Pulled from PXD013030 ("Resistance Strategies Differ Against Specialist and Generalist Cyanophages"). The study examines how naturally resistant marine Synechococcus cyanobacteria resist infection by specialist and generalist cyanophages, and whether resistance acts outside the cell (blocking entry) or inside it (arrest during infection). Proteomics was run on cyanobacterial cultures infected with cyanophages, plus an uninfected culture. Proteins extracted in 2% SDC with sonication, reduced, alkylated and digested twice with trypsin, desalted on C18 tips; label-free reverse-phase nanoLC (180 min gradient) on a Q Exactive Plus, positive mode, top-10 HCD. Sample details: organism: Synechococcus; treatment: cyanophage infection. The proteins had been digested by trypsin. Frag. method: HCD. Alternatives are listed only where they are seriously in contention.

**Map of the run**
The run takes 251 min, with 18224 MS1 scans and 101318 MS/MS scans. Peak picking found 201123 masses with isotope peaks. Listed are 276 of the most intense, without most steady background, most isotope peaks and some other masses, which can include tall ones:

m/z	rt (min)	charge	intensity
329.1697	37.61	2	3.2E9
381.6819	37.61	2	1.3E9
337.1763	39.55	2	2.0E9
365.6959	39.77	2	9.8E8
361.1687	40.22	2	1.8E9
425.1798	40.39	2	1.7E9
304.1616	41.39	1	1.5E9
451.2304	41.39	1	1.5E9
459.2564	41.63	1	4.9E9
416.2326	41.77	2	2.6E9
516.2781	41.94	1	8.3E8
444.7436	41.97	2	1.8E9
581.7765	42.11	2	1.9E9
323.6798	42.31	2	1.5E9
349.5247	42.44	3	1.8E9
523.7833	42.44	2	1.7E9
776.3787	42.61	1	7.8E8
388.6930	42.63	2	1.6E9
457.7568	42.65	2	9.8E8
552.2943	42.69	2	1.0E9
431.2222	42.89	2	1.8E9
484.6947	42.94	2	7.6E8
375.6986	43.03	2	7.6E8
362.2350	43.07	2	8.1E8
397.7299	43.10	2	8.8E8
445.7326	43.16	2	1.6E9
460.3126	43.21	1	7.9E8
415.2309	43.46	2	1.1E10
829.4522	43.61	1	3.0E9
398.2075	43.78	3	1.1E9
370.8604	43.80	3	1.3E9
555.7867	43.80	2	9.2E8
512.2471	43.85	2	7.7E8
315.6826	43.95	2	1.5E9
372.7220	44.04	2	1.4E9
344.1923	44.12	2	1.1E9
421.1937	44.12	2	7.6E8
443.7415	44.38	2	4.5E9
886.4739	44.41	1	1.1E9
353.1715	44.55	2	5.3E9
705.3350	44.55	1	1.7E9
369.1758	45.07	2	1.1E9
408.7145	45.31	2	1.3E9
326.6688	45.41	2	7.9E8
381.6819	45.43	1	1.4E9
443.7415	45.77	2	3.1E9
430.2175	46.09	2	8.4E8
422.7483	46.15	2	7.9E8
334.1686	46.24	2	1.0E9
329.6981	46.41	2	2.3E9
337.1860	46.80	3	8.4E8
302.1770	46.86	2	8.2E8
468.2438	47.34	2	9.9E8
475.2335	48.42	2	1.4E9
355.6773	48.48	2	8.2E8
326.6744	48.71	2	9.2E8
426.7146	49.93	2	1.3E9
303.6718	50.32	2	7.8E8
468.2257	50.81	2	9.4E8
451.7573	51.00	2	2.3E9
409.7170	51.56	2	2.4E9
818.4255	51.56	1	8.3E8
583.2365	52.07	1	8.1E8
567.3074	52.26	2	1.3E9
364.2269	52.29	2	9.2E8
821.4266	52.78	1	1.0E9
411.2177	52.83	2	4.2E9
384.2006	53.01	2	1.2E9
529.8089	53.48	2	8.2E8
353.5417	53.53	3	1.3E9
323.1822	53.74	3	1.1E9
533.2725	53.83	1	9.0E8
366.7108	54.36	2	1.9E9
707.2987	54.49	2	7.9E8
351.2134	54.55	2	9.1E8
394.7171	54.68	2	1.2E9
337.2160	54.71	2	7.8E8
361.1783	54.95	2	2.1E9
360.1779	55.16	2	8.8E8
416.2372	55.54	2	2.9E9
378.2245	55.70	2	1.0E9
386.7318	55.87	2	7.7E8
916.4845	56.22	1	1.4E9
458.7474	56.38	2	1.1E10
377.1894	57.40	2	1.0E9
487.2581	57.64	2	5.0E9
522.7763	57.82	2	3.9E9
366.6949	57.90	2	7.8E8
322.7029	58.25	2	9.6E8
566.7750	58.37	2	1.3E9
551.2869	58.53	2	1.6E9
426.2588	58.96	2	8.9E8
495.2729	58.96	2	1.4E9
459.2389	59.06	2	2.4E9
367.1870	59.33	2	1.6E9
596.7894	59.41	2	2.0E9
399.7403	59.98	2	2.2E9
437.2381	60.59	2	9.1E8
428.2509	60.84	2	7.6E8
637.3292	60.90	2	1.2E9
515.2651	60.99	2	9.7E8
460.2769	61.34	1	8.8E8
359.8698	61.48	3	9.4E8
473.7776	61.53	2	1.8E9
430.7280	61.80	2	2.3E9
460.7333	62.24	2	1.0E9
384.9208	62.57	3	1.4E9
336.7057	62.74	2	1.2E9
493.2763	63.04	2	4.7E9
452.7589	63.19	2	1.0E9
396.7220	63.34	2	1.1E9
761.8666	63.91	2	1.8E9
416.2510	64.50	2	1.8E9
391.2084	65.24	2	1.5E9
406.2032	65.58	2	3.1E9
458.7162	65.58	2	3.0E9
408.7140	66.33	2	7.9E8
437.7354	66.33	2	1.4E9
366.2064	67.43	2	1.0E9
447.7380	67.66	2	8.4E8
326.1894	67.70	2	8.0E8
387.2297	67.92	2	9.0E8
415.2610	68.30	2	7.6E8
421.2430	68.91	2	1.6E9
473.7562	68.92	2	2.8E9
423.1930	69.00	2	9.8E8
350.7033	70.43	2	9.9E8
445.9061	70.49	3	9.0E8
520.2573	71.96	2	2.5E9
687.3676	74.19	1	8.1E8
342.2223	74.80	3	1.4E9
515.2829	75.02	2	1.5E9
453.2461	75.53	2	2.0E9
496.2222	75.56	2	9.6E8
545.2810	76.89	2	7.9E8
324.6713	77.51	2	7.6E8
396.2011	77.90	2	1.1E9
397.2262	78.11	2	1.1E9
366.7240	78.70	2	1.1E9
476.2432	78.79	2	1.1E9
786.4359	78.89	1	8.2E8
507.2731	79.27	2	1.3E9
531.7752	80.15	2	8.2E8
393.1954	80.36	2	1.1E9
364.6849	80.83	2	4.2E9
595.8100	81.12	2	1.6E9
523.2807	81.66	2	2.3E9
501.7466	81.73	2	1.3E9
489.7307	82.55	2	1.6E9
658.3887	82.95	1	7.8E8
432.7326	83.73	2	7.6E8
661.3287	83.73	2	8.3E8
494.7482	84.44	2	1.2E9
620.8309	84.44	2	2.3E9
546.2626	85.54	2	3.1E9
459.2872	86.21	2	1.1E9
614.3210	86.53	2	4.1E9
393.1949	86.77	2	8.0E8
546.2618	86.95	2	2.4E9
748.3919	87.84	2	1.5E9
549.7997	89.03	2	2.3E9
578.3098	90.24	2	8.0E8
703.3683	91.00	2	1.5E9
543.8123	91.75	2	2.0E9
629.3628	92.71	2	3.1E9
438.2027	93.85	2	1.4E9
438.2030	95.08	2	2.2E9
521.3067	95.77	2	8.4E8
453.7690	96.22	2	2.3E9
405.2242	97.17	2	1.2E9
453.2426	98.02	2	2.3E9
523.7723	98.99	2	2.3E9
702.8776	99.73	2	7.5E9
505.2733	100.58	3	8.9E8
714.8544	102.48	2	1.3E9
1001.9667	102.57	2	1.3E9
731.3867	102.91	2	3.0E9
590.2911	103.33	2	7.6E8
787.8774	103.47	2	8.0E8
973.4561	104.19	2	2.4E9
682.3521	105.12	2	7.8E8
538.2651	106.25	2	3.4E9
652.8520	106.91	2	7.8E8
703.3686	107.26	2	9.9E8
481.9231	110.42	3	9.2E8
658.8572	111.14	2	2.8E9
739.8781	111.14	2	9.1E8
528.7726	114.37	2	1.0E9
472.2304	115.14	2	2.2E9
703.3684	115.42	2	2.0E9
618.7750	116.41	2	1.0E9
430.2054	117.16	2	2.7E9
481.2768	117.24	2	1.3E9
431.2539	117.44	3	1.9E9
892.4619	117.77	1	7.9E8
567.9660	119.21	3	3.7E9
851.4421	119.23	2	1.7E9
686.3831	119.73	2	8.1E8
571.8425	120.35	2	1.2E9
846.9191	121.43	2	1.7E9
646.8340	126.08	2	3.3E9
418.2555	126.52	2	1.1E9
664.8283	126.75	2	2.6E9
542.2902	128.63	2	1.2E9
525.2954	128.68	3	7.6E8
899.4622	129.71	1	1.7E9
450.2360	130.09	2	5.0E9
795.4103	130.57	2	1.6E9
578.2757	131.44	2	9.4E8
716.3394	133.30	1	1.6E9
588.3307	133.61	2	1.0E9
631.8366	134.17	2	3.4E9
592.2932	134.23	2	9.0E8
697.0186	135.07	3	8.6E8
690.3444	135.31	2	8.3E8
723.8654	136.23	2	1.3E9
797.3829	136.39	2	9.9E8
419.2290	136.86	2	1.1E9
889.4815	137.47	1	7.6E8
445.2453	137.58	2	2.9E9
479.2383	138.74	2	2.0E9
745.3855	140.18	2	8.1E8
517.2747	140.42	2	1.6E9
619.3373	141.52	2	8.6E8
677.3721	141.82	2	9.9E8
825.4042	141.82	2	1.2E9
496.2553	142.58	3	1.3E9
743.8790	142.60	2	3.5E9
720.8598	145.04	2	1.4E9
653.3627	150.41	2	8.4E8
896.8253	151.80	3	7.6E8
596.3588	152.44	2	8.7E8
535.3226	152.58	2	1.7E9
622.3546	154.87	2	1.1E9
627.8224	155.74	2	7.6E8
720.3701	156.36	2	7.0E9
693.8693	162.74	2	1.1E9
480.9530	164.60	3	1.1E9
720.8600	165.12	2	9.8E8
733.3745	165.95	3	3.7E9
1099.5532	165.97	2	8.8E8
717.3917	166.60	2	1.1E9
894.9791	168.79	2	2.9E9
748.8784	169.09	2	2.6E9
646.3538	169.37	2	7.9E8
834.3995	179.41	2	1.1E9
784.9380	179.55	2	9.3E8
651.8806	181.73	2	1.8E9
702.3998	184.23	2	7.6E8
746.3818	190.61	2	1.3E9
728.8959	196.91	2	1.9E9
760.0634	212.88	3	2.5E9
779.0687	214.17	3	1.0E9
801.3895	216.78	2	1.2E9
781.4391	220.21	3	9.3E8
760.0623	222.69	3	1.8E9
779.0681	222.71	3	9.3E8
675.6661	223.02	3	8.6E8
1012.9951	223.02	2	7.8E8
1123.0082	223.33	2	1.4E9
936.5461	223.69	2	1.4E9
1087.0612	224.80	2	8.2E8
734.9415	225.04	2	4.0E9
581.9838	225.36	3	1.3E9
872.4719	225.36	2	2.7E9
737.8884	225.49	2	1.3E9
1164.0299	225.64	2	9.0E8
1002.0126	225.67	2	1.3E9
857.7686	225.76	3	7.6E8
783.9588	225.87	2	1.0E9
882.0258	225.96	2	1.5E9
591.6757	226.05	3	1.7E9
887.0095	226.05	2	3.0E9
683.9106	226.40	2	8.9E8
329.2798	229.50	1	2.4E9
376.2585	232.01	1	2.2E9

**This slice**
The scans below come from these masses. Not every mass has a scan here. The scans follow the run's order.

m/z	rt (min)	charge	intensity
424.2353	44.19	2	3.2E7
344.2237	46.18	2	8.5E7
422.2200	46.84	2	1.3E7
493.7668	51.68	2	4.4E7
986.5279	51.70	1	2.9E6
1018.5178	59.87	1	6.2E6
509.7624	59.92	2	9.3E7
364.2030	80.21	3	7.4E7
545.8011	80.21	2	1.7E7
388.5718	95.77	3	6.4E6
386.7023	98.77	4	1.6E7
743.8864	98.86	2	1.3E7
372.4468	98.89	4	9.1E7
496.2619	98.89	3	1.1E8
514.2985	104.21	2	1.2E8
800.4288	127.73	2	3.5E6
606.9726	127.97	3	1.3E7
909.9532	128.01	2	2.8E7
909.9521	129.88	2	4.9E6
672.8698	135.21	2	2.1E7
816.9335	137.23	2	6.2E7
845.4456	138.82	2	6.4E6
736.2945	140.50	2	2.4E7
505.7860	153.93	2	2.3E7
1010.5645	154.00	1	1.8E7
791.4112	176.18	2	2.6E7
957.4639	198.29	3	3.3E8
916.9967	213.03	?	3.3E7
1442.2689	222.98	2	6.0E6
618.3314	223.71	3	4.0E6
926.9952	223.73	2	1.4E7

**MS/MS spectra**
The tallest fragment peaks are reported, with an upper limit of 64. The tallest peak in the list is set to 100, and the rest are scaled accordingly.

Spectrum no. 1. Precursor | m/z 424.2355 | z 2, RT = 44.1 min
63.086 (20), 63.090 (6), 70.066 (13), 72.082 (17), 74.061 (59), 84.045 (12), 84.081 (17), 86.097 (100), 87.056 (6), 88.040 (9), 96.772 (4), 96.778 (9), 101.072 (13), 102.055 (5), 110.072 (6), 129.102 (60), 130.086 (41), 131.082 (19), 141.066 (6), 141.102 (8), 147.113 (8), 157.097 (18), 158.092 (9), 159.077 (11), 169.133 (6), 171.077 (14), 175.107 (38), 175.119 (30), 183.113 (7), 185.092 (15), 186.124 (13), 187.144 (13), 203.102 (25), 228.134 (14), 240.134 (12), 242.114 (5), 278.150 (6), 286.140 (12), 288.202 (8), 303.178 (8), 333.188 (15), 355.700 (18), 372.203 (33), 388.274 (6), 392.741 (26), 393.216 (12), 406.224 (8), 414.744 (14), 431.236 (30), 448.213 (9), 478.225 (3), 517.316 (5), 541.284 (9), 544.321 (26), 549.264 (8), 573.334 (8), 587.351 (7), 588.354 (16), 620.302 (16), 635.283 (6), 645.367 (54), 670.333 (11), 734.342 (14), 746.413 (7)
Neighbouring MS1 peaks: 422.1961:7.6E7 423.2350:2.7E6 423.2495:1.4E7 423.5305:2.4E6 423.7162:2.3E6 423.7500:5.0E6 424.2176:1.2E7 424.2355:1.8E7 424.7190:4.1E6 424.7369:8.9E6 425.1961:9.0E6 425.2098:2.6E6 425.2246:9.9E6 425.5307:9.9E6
Proposed peptide: TTTIQQR
Confidence: 0.50
Also possible: TTTLQQR (confidence 0.50)
Peak assignments for the first candidate: {"74.061": "a1", "84.045": "imm(Q-NH3)", "86.097": "imm(L/I)", "101.072": "imm(Q)", "158.092": "y1-NH3", "175.107": "a2", "175.119": "y1", "185.092": "b2-H2O", "203.102": "b2", "286.140": "b3-H2O", "303.178": "y2", "431.236": "y3", "544.321": "y4", "645.367": "y5", "746.413": "y6"}

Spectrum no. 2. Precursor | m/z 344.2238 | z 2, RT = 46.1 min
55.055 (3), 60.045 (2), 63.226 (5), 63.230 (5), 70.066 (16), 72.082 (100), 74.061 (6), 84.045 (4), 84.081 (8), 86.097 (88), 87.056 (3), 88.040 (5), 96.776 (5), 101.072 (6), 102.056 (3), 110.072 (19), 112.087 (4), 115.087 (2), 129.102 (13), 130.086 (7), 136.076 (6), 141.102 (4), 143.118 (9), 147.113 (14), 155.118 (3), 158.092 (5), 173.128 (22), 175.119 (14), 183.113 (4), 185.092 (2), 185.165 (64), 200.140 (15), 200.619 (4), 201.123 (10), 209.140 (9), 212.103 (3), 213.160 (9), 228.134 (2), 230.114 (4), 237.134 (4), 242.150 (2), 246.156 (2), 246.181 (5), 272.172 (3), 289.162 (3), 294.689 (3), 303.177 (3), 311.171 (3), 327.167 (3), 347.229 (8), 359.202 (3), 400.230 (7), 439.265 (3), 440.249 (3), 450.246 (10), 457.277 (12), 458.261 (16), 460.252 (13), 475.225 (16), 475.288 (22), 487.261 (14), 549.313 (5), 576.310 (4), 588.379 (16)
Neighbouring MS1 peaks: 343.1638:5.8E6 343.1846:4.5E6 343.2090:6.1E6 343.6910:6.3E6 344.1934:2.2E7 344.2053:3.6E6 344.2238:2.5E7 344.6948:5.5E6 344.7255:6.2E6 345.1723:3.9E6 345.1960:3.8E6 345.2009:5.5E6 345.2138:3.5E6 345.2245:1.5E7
Proposed peptide: not identified

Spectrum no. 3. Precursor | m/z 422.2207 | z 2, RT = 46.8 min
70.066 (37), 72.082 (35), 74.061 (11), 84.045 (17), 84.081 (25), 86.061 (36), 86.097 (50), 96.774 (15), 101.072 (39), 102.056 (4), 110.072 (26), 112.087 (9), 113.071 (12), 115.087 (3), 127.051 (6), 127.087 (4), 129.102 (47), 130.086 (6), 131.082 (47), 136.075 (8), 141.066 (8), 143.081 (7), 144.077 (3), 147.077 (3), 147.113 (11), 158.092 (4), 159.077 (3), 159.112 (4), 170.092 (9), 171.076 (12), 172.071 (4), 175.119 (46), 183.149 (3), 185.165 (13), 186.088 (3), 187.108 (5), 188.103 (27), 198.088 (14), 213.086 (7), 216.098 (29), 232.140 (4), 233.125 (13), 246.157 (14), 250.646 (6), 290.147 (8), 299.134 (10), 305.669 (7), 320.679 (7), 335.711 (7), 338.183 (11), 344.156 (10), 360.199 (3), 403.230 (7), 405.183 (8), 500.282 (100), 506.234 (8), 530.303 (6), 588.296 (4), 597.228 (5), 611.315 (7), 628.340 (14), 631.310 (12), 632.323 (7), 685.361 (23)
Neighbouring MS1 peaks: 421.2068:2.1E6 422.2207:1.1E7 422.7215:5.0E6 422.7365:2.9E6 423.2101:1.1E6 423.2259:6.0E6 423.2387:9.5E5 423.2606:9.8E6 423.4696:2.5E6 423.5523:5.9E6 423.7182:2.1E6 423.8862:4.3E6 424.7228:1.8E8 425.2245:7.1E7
Proposed peptide: [Carbamidomethyl]-TGQPLDR
Confidence: 0.85
Peak assignments: {"70.066": "imm(P)", "74.061": "imm(T)", "84.045": "imm(Q-NH3)", "86.097": "imm(L/I)", "101.072": "imm(Q)", "112.087": "imm(R-NH3)", "131.082": "a1", "158.092": "y1-NH3", "159.077": "b1", "175.119": "y1", "186.088": "int GQ", "188.103": "a2", "198.088": "b2-H2O", "216.098": "b2", "250.646": "y4++", "290.147": "y2", "305.669": "y5-H2O++", "344.156": "b3", "403.230": "y3", "500.282": "y4", "611.315": "y5-NH3", "628.340": "y5", "685.361": "y6"}

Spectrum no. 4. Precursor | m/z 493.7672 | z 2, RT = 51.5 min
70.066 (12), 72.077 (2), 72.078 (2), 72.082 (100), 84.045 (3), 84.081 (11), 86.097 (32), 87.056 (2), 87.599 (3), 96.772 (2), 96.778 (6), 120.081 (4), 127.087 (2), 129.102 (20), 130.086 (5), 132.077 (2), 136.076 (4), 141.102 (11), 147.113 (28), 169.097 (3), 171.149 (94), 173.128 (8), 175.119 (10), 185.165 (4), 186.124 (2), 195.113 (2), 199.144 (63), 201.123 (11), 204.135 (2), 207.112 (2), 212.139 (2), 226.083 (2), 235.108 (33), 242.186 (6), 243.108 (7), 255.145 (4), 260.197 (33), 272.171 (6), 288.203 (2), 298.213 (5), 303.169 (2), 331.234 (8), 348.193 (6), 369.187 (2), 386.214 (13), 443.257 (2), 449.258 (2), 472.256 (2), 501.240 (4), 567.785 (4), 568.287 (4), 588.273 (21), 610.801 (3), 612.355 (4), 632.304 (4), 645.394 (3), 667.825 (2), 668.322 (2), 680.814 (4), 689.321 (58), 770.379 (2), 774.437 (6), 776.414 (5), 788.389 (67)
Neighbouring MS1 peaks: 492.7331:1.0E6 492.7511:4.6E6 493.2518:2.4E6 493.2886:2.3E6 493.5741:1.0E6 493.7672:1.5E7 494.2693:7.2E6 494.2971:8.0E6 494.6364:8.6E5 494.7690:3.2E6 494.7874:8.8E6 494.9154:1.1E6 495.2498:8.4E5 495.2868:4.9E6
Proposed peptide: VVVTSDNPR
Confidence: 0.99
Peak assignments: {"70.066": "imm(P)", "72.082": "imm(V)", "87.056": "imm(N)", "171.149": "a2", "173.128": "int VT-CO", "175.119": "y1", "199.144": "b2", "201.123": "int VT", "255.145": "y2-NH3", "272.171": "y2", "298.213": "b3", "369.187": "y3-NH3", "386.214": "y3", "501.240": "y4", "588.273": "y5", "689.321": "y6", "770.379": "y7-H2O", "788.389": "y7"}

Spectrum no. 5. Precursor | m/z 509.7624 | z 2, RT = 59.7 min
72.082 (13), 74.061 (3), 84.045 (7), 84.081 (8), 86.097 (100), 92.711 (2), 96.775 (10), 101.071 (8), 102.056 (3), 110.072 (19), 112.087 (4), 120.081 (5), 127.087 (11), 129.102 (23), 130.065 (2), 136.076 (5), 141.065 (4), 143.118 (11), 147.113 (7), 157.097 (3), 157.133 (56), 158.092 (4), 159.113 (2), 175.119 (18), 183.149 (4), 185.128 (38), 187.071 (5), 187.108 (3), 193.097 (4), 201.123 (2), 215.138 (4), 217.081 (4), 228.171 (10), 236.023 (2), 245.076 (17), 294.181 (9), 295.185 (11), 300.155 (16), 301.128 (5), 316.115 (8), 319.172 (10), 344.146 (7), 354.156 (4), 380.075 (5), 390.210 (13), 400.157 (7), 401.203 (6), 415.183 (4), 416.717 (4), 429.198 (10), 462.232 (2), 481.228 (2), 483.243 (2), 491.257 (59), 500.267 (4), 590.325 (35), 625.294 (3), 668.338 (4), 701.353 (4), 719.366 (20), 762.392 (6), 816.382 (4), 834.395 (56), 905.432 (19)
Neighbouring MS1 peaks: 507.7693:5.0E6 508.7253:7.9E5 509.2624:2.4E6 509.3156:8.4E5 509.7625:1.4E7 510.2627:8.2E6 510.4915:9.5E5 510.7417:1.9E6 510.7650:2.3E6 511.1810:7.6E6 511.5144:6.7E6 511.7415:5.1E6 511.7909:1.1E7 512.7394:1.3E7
Proposed peptide: LADEVTAGSR
Confidence: 0.99
Peak assignments: {"72.082": "imm(V)", "74.061": "imm(T)", "84.045": "imm(E-H2O)", "86.097": "imm(L/I)", "102.056": "imm(E)", "112.087": "imm(R-NH3)", "157.133": "a2", "158.092": "y1-NH3", "175.119": "y1", "185.128": "b2", "187.071": "int AD", "201.123": "int VT", "217.081": "int DE-CO", "245.076": "int DE", "300.155": "b3", "316.115": "int ADE", "319.172": "y3", "344.146": "int DEV", "390.210": "y4", "401.203": "a4", "415.183": "int ADEV", "429.198": "b4", "491.257": "y5", "590.325": "y6", "701.353": "y7-H2O", "719.366": "y7", "816.382": "y8-H2O", "834.395": "y8", "905.432": "y9"}

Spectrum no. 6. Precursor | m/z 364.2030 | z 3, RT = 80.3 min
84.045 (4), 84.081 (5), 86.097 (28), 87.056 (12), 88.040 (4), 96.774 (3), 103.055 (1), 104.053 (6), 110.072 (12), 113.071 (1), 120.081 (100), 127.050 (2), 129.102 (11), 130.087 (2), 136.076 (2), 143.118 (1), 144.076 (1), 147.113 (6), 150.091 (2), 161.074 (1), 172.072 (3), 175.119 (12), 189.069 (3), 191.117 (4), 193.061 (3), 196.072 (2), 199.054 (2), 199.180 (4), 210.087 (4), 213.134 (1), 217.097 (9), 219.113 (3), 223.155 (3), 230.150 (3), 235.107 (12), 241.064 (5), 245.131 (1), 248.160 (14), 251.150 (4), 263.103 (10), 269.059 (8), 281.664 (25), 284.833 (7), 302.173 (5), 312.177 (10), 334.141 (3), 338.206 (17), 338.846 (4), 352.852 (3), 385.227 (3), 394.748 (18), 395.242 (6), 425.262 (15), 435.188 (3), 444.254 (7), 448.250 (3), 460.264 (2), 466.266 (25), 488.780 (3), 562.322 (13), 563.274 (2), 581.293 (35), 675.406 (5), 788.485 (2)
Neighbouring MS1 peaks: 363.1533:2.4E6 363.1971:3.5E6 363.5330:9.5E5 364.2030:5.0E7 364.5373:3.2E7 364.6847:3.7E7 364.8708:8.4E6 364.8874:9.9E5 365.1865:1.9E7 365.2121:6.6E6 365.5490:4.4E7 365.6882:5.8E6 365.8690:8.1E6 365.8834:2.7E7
Proposed peptide: NGMLLHIHR
Confidence: 0.99
Peak assignments: {"86.097": "imm(L/I)", "87.056": "a1", "104.053": "imm(M)", "110.072": "imm(H)", "144.076": "a2", "172.072": "b2", "175.119": "y1", "213.134": "y3++", "281.664": "y4++", "312.177": "y2", "338.206": "y5++", "394.748": "y6++", "425.262": "y3", "460.264": "y7++", "488.780": "y8++", "562.322": "y4", "675.406": "y5", "788.485": "y6"}

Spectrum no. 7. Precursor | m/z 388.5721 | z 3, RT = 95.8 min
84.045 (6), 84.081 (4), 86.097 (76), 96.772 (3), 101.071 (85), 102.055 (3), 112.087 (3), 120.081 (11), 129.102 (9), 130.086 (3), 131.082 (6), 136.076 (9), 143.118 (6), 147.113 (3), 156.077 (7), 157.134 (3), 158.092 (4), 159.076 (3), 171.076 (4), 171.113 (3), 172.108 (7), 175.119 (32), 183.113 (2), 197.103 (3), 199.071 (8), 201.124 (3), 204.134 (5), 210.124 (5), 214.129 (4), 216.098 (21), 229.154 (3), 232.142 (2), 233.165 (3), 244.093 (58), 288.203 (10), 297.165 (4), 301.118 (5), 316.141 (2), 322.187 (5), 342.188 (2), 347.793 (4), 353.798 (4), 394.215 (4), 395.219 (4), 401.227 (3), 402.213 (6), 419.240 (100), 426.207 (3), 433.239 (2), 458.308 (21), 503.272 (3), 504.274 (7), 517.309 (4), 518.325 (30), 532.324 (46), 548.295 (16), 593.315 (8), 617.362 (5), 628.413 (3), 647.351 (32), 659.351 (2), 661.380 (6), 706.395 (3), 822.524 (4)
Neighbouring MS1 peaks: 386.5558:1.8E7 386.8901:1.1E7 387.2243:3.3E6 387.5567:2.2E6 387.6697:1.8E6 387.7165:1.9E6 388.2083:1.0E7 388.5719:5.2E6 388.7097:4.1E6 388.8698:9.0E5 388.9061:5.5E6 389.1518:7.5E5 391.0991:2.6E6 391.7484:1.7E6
Proposed peptide: [Carbamidomethyl]-AGRPPGLAVLR
Confidence: 0.45
Peak assignments: {"86.097": "imm(L/I)", "101.071": "a1", "112.087": "imm(R-NH3)", "158.092": "a2", "175.119": "y1", "288.203": "y2", "342.188": "b3", "458.308": "y4", "518.325": "y10++", "593.315": "b6", "628.413": "y6", "706.395": "b7", "822.524": "y8"}

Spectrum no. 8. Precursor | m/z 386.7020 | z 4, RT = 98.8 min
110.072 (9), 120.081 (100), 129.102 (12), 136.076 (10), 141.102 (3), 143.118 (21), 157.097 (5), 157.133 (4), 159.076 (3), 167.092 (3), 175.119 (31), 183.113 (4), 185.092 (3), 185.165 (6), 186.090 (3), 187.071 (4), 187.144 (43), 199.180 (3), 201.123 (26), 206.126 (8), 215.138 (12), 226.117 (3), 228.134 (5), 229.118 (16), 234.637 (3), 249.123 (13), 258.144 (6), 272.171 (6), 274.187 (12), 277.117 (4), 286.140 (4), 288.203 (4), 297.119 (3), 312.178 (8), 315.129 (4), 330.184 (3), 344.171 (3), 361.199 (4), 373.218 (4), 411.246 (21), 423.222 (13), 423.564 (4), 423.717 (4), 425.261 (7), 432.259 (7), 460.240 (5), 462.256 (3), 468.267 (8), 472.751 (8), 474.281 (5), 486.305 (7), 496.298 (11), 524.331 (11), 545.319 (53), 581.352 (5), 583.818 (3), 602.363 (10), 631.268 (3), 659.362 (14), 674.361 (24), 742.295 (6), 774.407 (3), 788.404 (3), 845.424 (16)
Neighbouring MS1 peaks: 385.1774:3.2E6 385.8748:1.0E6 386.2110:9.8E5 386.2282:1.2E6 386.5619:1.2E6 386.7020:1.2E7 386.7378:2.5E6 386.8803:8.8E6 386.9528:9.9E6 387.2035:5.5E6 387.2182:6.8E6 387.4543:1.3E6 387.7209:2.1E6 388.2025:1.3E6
Proposed peptide: FETDKNDLLH[Carbamidomethyl]VR
Confidence: 0.35
Also possible: FETDKND[Carbamidomethyl]LLHVR (confidence 0.30)
Peak assignments for the first candidate: {"110.072": "imm(H)", "120.081": "imm(F)", "175.119": "y1", "234.637": "y3++", "249.123": "a2", "274.187": "y2", "277.117": "b2", "462.256": "y7++", "468.267": "y3", "581.352": "y4", "583.818": "y9++"}

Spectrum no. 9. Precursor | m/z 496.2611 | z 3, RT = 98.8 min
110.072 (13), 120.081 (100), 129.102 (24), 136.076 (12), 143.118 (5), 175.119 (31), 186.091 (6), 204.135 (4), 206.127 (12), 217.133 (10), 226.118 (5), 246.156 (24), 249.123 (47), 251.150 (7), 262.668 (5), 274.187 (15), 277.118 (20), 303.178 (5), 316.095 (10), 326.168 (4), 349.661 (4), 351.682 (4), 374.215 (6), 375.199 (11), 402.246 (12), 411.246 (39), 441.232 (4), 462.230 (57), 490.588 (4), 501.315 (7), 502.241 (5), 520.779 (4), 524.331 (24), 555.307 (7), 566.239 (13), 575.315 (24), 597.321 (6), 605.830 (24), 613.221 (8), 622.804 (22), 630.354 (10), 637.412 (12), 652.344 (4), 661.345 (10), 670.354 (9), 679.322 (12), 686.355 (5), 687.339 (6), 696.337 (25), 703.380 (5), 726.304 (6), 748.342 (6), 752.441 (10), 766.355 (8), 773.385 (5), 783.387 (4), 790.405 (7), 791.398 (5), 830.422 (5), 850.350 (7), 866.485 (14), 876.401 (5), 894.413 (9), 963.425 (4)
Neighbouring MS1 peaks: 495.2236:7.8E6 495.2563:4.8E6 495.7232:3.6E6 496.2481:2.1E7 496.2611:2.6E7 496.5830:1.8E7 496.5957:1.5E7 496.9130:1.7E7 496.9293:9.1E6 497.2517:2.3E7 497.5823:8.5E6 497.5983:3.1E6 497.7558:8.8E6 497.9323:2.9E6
Proposed peptide: FETDKNDLLHVR
Confidence: 0.99
Peak assignments: {"110.072": "imm(H)", "120.081": "imm(F)", "175.119": "y1", "206.127": "y3++", "249.123": "a2", "251.150": "int LH", "262.668": "y4++", "274.187": "y2", "277.118": "b2", "411.246": "y3", "490.588": "precursor-NH3+++", "524.331": "y4", "555.307": "y9++", "597.321": "y10-NH3++", "605.830": "y10++", "637.412": "y5", "661.345": "y11-H2O++", "670.354": "y11++", "752.441": "y6", "850.350": "b7", "866.485": "y7"}

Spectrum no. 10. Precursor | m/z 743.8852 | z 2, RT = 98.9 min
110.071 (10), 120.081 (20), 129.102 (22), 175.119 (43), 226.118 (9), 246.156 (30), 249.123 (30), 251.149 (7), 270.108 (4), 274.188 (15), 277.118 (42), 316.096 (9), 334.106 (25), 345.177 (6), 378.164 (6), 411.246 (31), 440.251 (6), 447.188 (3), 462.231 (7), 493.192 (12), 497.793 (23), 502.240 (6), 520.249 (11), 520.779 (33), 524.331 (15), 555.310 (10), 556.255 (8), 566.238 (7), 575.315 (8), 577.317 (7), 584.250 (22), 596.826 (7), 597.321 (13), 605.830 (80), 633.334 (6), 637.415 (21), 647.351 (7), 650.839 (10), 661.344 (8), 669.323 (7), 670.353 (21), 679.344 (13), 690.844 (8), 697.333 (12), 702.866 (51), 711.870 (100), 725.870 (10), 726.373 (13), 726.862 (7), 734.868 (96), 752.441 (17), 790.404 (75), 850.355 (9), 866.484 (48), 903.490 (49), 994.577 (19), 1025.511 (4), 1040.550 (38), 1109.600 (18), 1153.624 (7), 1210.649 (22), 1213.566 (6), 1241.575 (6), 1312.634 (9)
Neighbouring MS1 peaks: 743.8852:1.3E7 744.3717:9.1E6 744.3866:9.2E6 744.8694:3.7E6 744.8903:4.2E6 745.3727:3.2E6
The same neutral mass as scan 9, at another charge and at about the same time. Shared peaks include scan 9's y3, y4, y5, y6, y7, y9++, y10++ and y11++.
Proposed peptide: FETDKNDLLHVR
Confidence: 0.99
Peak assignments: {"110.071": "imm(H)", "120.081": "imm(F)", "175.119": "y1", "249.123": "a2", "251.149": "int LH", "274.188": "y2", "277.118": "b2", "345.177": "int TDK", "378.164": "b3", "411.246": "y3", "493.192": "b4", "497.793": "y8++", "524.331": "y4", "555.310": "y9++", "596.826": "y10-H2O++", "597.321": "y10-NH3++", "605.830": "y10++", "637.415": "y5", "661.344": "y11-H2O++", "670.353": "y11++", "752.441": "y6", "850.355": "b7", "866.484": "y7", "994.577": "y8", "1109.600": "y9", "1210.649": "y10"}
Likely interfering peptide: EGM[Oxidation]IHISQLSEAR (2+), giving y2 246.156, b3 334.106, b4 447.188, y4 462.231, y5 575.315, b5 584.250, b6 697.333, y7 790.404, y8 903.490, b9 1025.511, y9 1040.550, y10 1153.624, b11 1241.575

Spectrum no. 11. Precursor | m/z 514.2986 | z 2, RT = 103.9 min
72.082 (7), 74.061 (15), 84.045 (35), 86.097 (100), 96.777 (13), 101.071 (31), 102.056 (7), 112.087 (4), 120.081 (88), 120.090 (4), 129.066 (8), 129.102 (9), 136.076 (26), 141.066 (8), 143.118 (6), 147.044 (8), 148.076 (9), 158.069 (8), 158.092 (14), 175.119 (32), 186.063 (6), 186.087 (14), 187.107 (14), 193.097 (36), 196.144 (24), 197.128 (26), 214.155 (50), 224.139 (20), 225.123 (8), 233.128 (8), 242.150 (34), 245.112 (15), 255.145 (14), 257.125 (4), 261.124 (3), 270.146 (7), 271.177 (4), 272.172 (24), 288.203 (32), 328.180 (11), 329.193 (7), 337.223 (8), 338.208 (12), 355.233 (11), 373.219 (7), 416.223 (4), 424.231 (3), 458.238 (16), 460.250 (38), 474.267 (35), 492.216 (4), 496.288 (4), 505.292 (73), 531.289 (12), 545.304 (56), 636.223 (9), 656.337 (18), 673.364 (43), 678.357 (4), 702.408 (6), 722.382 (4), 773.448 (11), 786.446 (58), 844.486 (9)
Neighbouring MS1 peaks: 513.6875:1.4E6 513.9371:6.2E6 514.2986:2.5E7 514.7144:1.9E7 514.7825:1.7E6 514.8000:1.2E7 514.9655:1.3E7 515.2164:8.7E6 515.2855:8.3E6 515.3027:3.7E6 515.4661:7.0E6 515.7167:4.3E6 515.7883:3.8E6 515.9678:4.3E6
Proposed peptide: QLLQAGELR
Confidence: 0.99
Peak assignments: {"84.045": "imm(E-H2O)", "86.097": "imm(L/I)", "101.071": "a1", "102.056": "imm(E)", "112.087": "imm(R-NH3)", "129.066": "int AG", "158.092": "y1-NH3", "175.119": "y1", "214.155": "a2", "224.139": "b2-H2O", "225.123": "b2-NH3", "242.150": "b2", "257.125": "int QAG", "271.177": "y2-NH3", "288.203": "y2", "328.180": "y6-H2O++", "337.223": "b3-H2O", "338.208": "b3-NH3", "355.233": "b3", "474.267": "y4", "505.292": "precursor-H2O++", "545.304": "y5", "656.337": "y6-NH3", "673.364": "y6", "722.382": "b7-H2O", "786.446": "y7"}

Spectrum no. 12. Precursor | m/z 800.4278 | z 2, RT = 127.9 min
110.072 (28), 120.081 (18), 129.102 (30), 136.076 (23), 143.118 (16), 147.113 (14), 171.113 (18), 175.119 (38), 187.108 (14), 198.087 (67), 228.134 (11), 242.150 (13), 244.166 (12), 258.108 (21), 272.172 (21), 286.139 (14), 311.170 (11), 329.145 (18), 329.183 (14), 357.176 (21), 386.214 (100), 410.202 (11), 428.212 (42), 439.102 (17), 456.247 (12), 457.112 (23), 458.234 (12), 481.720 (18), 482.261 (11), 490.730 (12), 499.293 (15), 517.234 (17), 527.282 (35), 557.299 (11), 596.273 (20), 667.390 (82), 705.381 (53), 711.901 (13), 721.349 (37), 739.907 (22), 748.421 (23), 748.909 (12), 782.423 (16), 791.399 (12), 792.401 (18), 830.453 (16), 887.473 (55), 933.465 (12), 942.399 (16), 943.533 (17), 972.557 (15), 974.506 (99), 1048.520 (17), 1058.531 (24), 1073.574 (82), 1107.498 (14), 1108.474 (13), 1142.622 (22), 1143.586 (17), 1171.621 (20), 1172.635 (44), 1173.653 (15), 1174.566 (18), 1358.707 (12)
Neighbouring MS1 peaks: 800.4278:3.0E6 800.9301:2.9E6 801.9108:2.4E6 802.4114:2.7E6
Proposed peptide: VAAGEVVSGYPAIPNR
Confidence: 0.99
Peak assignments: {"136.076": "imm(Y)", "143.118": "a2", "171.113": "b2", "175.119": "y1", "187.108": "int VS", "242.150": "b3", "258.108": "int AGE", "286.139": "int GEV", "329.145": "int AAGE", "357.176": "int AGEV", "386.214": "y3", "410.202": "b5-H2O", "428.212": "b5", "527.282": "b6", "667.390": "y6", "830.453": "y7", "887.473": "y8", "933.465": "b10", "974.506": "y9", "1073.574": "y10", "1172.635": "y11", "1358.707": "y13"}

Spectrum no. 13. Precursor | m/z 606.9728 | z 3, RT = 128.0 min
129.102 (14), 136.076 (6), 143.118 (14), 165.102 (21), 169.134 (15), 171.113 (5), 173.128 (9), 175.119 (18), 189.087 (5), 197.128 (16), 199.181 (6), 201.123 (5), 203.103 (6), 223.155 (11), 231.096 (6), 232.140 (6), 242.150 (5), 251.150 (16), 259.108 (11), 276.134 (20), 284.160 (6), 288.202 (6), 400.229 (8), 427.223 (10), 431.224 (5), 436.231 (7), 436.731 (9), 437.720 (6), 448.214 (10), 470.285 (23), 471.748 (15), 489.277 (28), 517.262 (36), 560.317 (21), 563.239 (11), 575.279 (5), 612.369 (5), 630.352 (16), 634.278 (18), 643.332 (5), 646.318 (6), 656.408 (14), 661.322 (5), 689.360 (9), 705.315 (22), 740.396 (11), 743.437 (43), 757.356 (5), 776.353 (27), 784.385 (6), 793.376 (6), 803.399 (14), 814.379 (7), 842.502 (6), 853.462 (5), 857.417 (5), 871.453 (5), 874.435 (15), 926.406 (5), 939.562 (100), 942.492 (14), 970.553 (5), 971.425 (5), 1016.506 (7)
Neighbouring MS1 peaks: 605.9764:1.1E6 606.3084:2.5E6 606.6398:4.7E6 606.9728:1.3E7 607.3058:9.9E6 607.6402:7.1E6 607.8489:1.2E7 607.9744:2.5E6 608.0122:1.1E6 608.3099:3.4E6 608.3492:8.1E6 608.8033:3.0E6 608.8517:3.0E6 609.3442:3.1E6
Proposed peptide: KLAGELM[Oxidation]DAANEAGSAVR
Confidence: 0.90
Peak assignments: {"175.119": "y1", "437.720": "b8++", "489.277": "y5", "560.317": "y6", "612.369": "b6", "689.360": "y7", "803.399": "y8", "814.379": "b17-NH3++", "874.435": "b8", "1016.506": "b10"}

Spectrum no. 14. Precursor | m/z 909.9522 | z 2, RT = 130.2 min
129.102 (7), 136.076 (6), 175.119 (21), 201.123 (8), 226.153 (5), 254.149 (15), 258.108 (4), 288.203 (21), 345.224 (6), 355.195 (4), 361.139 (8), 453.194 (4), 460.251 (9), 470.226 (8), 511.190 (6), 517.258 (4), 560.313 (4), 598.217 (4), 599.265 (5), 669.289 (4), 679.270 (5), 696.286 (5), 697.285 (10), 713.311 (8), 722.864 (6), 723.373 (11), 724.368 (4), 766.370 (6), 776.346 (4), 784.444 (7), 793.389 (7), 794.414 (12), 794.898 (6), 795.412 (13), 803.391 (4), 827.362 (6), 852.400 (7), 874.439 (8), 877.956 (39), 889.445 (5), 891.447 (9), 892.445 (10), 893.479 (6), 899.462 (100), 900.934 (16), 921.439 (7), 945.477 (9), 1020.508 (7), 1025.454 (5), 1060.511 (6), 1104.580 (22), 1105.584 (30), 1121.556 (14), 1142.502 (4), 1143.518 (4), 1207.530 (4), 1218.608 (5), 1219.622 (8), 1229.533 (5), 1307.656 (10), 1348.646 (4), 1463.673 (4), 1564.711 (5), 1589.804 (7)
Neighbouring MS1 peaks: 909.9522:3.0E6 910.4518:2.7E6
The same neutral mass as scan 13, in a different charge state, but 2 min later. Recurring here: scan 13's b8, y1, y6 and y8.
Proposed peptide: KLAGELM[Oxidation]DAANEAGSAVR
Confidence: 0.90
Peak assignments: {"175.119": "y1", "345.224": "y3", "560.313": "y6", "803.391": "y8", "874.439": "b8", "877.956": "precursor-CH4SO++", "900.934": "precursor-H2O++", "945.477": "b9", "1060.511": "y11", "1207.530": "y12"}

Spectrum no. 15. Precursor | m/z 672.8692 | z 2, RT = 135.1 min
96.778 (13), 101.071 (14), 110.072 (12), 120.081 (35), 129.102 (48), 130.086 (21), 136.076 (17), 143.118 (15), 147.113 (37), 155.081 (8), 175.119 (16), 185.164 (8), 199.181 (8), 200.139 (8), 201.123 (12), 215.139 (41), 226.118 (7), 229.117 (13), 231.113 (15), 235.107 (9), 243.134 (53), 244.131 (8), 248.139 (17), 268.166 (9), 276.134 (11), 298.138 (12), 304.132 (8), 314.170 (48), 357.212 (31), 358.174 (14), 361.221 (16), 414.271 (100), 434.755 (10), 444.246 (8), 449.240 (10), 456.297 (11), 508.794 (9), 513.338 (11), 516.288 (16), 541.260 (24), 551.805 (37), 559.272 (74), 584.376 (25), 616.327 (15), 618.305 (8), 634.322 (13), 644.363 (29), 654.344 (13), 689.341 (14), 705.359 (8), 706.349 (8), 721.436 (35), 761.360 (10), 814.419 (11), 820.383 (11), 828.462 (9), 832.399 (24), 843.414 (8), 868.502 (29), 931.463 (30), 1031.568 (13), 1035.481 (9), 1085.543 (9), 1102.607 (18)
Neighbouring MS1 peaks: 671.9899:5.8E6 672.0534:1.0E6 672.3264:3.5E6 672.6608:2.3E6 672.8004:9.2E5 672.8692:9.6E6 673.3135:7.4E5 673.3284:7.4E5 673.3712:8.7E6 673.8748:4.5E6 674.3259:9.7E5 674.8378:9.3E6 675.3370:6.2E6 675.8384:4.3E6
Proposed peptide: LEAYFHAVPGIK
Confidence: 0.70
Also possible: LEAYFHAVPGLK (confidence 0.30)
Peak assignments for the first candidate: {"110.072": "imm(H)", "120.081": "imm(F)", "129.102": "y1-H2O", "130.086": "y1-NH3", "136.076": "imm(Y)", "147.113": "y1", "155.081": "int PG", "215.139": "a2", "235.107": "int AY", "243.134": "b2", "268.166": "int AVP", "314.170": "b3", "361.221": "y7++", "414.271": "y4", "434.755": "y8++", "513.338": "y5", "516.288": "y9++", "551.805": "y10++", "584.376": "y6", "616.327": "y11++", "721.436": "y7", "761.360": "b6", "832.399": "b7", "868.502": "y8", "931.463": "b8", "1031.568": "y9", "1085.543": "b10", "1102.607": "y10"}

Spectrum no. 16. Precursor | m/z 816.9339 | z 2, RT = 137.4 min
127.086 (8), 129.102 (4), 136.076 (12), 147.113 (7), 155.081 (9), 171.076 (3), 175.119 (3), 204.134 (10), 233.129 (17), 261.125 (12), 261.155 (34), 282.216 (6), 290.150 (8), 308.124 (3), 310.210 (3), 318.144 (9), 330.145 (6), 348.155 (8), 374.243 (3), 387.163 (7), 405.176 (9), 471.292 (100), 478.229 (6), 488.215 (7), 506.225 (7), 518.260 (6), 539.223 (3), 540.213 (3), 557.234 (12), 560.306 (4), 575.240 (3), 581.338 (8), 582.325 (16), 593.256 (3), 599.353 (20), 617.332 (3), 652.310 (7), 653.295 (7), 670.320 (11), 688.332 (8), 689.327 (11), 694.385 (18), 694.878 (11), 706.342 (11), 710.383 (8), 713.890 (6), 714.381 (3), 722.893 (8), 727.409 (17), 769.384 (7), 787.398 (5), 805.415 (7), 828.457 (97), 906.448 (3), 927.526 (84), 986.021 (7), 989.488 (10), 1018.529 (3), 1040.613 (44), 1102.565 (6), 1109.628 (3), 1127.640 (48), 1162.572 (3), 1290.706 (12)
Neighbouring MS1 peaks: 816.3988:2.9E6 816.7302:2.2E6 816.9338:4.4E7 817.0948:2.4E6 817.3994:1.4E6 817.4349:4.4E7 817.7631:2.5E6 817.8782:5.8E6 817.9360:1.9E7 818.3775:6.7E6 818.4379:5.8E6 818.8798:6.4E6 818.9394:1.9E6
Proposed peptide: STGPYSLVTQQPLGGK
Confidence: 0.99
Peak assignments: {"127.086": "int GP-CO", "129.102": "y1-H2O", "136.076": "imm(Y)", "147.113": "y1", "155.081": "int GP", "171.076": "b2-H2O", "204.134": "y2", "233.129": "int PY-CO", "261.125": "int PY", "261.155": "y3", "318.144": "int GPY", "330.145": "int PYS-H2O", "348.155": "int PYS", "374.243": "y4", "405.176": "int GPYS", "471.292": "y5", "478.229": "a5", "488.215": "b5-H2O", "506.225": "b5", "560.306": "int PYSLV", "575.240": "b6-H2O", "582.325": "y6-NH3", "593.256": "b6", "599.353": "y6", "688.332": "b7-H2O", "694.385": "y13++", "706.342": "b7", "710.383": "y7-NH3", "713.890": "y14-H2O++", "714.381": "y14-NH3++", "722.893": "y14++", "727.409": "y7", "787.398": "b8-H2O", "805.415": "b8", "828.457": "y8", "906.448": "b9", "927.526": "y9", "1040.613": "y10", "1109.628": "y11-H2O", "1127.640": "y11", "1162.572": "b11", "1290.706": "y12"}

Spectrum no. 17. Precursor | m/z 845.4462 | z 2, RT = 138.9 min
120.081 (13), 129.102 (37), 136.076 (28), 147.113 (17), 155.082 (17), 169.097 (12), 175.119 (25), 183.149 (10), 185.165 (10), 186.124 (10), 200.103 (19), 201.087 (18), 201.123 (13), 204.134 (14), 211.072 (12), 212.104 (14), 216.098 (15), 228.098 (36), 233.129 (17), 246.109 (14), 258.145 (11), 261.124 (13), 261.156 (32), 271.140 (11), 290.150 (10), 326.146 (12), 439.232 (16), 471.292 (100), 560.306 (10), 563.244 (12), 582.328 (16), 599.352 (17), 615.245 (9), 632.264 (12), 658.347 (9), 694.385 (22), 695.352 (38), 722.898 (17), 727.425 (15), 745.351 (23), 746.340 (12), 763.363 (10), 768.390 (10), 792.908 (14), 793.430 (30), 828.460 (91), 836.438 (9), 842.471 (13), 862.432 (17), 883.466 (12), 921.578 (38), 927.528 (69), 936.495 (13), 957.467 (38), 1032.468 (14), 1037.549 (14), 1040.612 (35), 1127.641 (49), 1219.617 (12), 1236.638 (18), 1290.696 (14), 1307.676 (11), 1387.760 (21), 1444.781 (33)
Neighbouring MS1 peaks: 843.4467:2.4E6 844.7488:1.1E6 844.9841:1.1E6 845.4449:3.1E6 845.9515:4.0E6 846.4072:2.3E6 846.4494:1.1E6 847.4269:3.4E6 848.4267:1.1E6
Proposed peptide: [Carbamidomethyl]-STGPYSLVTQQPLGGK
Confidence: 0.45
Peak assignments: {"129.102": "y1-H2O", "136.076": "imm(Y)", "147.113": "y1", "155.082": "int GP", "186.124": "y2-H2O", "201.123": "int SL", "204.134": "y2", "228.098": "b2-H2O", "233.129": "int PY-CO", "246.109": "b2", "261.124": "int PY", "261.156": "y3", "471.292": "y5", "560.306": "int PYSLV", "563.244": "b5", "582.328": "y6-NH3", "599.352": "y6", "632.264": "b6-H2O", "694.385": "y13++", "722.898": "y14++", "745.351": "b7-H2O", "763.363": "b7", "828.460": "y8", "836.438": "precursor-H2O++", "862.432": "b8", "927.528": "y9", "1040.612": "y10", "1127.641": "y11", "1290.696": "y12", "1387.760": "y13", "1444.781": "y14"}

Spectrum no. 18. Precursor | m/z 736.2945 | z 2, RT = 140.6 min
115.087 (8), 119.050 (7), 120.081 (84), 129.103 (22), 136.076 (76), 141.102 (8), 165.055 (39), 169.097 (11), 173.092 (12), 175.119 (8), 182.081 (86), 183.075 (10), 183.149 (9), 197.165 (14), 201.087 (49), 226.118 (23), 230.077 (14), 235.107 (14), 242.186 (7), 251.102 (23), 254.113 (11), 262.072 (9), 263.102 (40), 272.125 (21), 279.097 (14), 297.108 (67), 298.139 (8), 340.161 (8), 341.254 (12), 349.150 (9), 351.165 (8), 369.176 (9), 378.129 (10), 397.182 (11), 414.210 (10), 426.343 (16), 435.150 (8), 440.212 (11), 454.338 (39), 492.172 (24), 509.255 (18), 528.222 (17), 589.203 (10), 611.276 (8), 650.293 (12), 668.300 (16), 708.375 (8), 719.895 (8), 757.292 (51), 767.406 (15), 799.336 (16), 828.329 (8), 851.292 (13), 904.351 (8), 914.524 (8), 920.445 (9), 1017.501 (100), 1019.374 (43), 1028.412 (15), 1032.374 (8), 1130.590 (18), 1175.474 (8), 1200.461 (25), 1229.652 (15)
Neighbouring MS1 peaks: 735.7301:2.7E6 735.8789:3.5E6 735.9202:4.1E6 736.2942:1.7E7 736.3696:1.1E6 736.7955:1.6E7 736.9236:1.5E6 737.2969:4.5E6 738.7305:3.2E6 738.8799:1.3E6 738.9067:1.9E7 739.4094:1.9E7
Proposed peptide: EAAPAGGGMGGGDFDY
Confidence: 0.98
Peak assignments: {"120.081": "imm(F)", "136.076": "imm(Y)", "141.102": "int AP-CO", "169.097": "int AP", "173.092": "a2", "182.081": "y1", "183.075": "b2-H2O", "201.087": "b2", "226.118": "int PAG", "230.077": "int GGD", "235.107": "int DF-CO", "254.113": "b3-H2O", "263.102": "int DF", "272.125": "b3", "279.097": "y2-H2O", "297.108": "y2", "340.161": "int PAGGG", "351.165": "b4-H2O", "369.176": "b4", "378.129": "int DFD", "435.150": "int GDFD", "440.212": "b5", "611.276": "b8", "799.336": "b10", "1028.412": "b13", "1032.374": "y11", "1175.474": "b14", "1200.461": "y13"}

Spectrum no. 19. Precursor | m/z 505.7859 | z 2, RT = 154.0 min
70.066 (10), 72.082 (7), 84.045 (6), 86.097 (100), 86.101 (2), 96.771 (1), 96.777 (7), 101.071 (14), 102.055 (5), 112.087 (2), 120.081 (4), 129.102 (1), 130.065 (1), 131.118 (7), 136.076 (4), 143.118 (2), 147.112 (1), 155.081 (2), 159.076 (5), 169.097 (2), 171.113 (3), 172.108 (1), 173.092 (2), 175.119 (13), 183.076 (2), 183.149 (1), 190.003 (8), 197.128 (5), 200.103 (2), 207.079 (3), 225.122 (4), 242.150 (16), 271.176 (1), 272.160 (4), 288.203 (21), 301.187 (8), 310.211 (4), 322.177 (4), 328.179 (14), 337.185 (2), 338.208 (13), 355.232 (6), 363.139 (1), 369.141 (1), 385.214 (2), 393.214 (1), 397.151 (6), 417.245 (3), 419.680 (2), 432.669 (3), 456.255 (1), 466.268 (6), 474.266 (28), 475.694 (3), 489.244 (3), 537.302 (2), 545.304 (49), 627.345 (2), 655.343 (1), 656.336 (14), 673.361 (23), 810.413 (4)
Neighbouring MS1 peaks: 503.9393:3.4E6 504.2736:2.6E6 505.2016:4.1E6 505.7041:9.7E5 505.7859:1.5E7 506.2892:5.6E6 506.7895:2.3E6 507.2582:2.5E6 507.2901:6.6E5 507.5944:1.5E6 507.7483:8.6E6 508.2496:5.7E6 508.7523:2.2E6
Compared with scan 11, the neutral mass is about 17.03 Da lighter. The peaks in common include scan 11's y1, y2, y4, y5 and y6. Moved by the same mass: that scan's b2 to 225.122, b3 to 338.208.
Proposed peptide: [Gln->pyro-Glu]-QLLQAGELR
Confidence: 0.99
Peak assignments: {"84.045": "a1", "86.097": "imm(L/I)", "101.071": "imm(Q)", "102.055": "imm(E)", "112.087": "imm(R-NH3)", "172.108": "int QA-CO", "175.119": "y1", "197.128": "a2", "200.103": "int QA", "225.122": "b2", "242.150": "int LQ", "271.176": "y2-NH3", "288.203": "y2", "310.211": "a3", "328.179": "y6-H2O++", "337.185": "y6++", "338.208": "b3", "355.232": "int LLQ", "385.214": "y7-NH3++", "417.245": "y3", "456.255": "y4-H2O", "466.268": "b4", "474.266": "y4", "537.302": "b5", "545.304": "y5", "656.336": "y6-NH3", "673.361": "y6"}

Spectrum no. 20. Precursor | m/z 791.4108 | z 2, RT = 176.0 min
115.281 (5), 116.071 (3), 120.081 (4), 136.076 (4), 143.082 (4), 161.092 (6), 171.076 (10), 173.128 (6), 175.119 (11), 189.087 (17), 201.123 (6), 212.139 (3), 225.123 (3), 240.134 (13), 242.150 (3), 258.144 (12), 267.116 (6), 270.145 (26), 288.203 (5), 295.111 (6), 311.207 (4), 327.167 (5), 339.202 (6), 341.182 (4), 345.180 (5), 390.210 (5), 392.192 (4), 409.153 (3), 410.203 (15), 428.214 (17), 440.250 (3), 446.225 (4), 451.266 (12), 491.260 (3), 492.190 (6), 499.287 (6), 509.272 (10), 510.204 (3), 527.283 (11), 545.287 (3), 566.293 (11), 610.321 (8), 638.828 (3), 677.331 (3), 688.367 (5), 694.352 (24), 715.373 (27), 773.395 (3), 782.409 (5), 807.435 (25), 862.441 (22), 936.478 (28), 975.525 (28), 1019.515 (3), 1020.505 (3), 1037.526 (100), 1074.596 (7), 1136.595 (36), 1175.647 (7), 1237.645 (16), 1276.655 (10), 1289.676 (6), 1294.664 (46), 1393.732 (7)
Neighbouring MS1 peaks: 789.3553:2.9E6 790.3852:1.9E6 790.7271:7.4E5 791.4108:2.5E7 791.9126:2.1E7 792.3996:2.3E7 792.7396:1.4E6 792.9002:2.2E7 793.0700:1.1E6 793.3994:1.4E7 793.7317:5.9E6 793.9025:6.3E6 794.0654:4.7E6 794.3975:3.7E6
Proposed peptide: STVGTVTEIQDYLR
Confidence: 0.99
Peak assignments: {"136.076": "imm(Y)", "161.092": "a2", "171.076": "b2-H2O", "173.128": "int TV-CO", "175.119": "y1", "189.087": "b2", "201.123": "int TV", "240.134": "int TVG-H2O", "242.150": "int IQ", "258.144": "int TVG", "270.145": "b3-H2O", "288.203": "y2", "327.167": "b4-H2O", "345.180": "b4", "428.214": "b5-H2O", "446.225": "b5", "451.266": "y3", "527.283": "b6-H2O", "545.287": "b6", "566.293": "y4", "610.321": "y10-H2O++", "638.828": "y11-H2O++", "677.331": "y5-NH3", "688.367": "y12-H2O++", "694.352": "y5", "782.409": "precursor-H2O++", "807.435": "y6", "936.478": "y7", "1019.515": "y8-H2O", "1020.505": "y8-NH3", "1037.526": "y8", "1136.595": "y9", "1237.645": "y10", "1276.655": "y11-H2O", "1294.664": "y11", "1393.732": "y12"}

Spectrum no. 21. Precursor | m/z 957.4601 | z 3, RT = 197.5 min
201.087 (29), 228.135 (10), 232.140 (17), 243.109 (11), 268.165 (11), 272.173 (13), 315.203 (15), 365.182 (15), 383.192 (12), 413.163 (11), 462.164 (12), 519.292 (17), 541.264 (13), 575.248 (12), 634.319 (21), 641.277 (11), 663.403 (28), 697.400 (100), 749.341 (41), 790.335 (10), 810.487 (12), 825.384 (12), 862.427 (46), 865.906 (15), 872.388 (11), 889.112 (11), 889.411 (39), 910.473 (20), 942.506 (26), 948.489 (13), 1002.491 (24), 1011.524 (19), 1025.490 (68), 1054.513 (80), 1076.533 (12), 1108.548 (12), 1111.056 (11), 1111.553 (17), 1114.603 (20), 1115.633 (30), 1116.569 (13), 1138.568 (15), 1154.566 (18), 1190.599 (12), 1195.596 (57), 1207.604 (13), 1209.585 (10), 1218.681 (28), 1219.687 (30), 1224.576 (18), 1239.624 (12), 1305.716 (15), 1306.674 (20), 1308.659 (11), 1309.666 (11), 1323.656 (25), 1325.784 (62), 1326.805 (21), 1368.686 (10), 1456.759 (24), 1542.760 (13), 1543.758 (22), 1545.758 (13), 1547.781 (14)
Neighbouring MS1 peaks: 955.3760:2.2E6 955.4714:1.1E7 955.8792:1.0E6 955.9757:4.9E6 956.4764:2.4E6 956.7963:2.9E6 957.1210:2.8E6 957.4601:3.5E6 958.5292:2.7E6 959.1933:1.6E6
Proposed peptide: unidentified

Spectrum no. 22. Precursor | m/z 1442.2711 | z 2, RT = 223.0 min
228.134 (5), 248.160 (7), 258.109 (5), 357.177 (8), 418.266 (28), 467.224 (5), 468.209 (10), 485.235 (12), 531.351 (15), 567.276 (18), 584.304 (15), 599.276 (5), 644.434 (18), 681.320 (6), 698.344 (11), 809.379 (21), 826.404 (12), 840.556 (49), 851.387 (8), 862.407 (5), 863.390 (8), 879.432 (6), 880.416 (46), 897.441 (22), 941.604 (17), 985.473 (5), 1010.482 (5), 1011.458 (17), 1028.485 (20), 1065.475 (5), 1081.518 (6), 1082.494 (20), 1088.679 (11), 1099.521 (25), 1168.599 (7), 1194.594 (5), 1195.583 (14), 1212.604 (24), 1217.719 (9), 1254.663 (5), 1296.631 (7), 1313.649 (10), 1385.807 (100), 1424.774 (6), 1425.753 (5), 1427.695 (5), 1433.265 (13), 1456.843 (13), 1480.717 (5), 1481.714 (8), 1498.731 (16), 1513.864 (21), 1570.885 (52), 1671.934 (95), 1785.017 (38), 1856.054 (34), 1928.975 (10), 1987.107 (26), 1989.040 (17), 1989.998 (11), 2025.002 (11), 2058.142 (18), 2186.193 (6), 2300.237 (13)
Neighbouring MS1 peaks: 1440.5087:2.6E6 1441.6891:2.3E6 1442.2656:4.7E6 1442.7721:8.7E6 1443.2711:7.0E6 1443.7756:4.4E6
Proposed peptide: unknown

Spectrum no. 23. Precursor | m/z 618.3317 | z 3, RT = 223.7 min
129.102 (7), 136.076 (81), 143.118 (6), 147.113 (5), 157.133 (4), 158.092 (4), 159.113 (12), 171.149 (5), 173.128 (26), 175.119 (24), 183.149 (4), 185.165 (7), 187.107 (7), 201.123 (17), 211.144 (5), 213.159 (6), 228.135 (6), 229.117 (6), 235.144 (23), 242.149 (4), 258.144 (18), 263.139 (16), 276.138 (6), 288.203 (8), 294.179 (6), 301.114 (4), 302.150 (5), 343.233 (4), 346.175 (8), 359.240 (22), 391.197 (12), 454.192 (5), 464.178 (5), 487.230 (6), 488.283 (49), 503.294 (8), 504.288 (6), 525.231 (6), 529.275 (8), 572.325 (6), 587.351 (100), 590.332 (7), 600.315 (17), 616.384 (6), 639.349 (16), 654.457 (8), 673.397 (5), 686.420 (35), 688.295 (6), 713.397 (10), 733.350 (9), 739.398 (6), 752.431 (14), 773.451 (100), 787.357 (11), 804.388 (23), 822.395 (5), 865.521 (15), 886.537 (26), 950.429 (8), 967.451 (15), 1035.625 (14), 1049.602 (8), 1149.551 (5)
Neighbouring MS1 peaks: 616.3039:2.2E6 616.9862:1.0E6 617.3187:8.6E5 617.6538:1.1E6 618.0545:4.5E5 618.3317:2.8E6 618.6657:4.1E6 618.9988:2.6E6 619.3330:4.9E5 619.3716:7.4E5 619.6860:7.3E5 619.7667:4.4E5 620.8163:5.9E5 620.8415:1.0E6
Proposed peptide: YVQLNDAYLSVVEALR
Confidence: 0.99
Peak assignments: {"136.076": "imm(Y)", "158.092": "y1-NH3", "159.113": "int SV-CO", "173.128": "int LS-CO", "175.119": "y1", "187.107": "int SV", "201.123": "int LS", "228.135": "int VQ", "229.117": "int VE", "235.144": "a2", "242.149": "int QL", "263.139": "b2", "288.203": "y2", "294.179": "y5++", "301.114": "int NDA", "359.240": "y3", "391.197": "b3", "464.178": "int NDAY", "488.283": "y4", "587.351": "y5", "600.315": "b5-H2O", "686.420": "y6", "733.350": "b6", "773.451": "y7", "787.357": "b7-NH3", "804.388": "b7", "886.537": "y8", "950.429": "b8-NH3", "967.451": "b8", "1049.602": "y9", "1149.551": "b10-H2O"}

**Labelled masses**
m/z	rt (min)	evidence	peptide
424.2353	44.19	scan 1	TTTIQQR (I or L uncertain)
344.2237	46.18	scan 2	unlabelled
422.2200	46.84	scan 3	[Carbamidomethyl]-TGQPLDR
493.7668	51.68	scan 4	VVVTSDNPR
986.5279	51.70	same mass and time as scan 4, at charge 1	VVVTSDNPR
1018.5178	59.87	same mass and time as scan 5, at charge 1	LADEVTAGSR
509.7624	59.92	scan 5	LADEVTAGSR
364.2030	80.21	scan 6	NGMLLHIHR
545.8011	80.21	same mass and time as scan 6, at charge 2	NGMLLHIHR
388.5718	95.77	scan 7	[Carbamidomethyl]-AGRPPGLAVLR (only a guess)
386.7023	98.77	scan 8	FETDKNDLLH[Carbamidomethyl]VR (only a guess)
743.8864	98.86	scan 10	FETDKNDLLHVR
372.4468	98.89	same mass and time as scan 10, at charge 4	FETDKNDLLHVR
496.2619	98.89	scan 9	FETDKNDLLHVR
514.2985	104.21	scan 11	QLLQAGELR
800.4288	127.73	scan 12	VAAGEVVSGYPAIPNR
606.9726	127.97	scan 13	KLAGELM[Oxidation]DAANEAGSAVR
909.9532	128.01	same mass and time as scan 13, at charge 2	KLAGELM[Oxidation]DAANEAGSAVR
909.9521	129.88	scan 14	KLAGELM[Oxidation]DAANEAGSAVR
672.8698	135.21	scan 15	LEAYFHAVPGIK (I or L uncertain)
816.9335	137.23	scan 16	STGPYSLVTQQPLGGK
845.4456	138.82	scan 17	[Carbamidomethyl]-STGPYSLVTQQPLGGK (only a guess)
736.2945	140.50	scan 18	EAAPAGGGMGGGDFDY
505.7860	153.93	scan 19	[Gln->pyro-Glu]-QLLQAGELR
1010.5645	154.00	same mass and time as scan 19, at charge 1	[Gln->pyro-Glu]-QLLQAGELR
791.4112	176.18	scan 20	STVGTVTEIQDYLR
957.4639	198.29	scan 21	unlabelled
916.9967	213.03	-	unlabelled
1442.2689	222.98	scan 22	unlabelled
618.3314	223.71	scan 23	YVQLNDAYLSVVEALR
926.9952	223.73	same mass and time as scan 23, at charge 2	YVQLNDAYLSVVEALR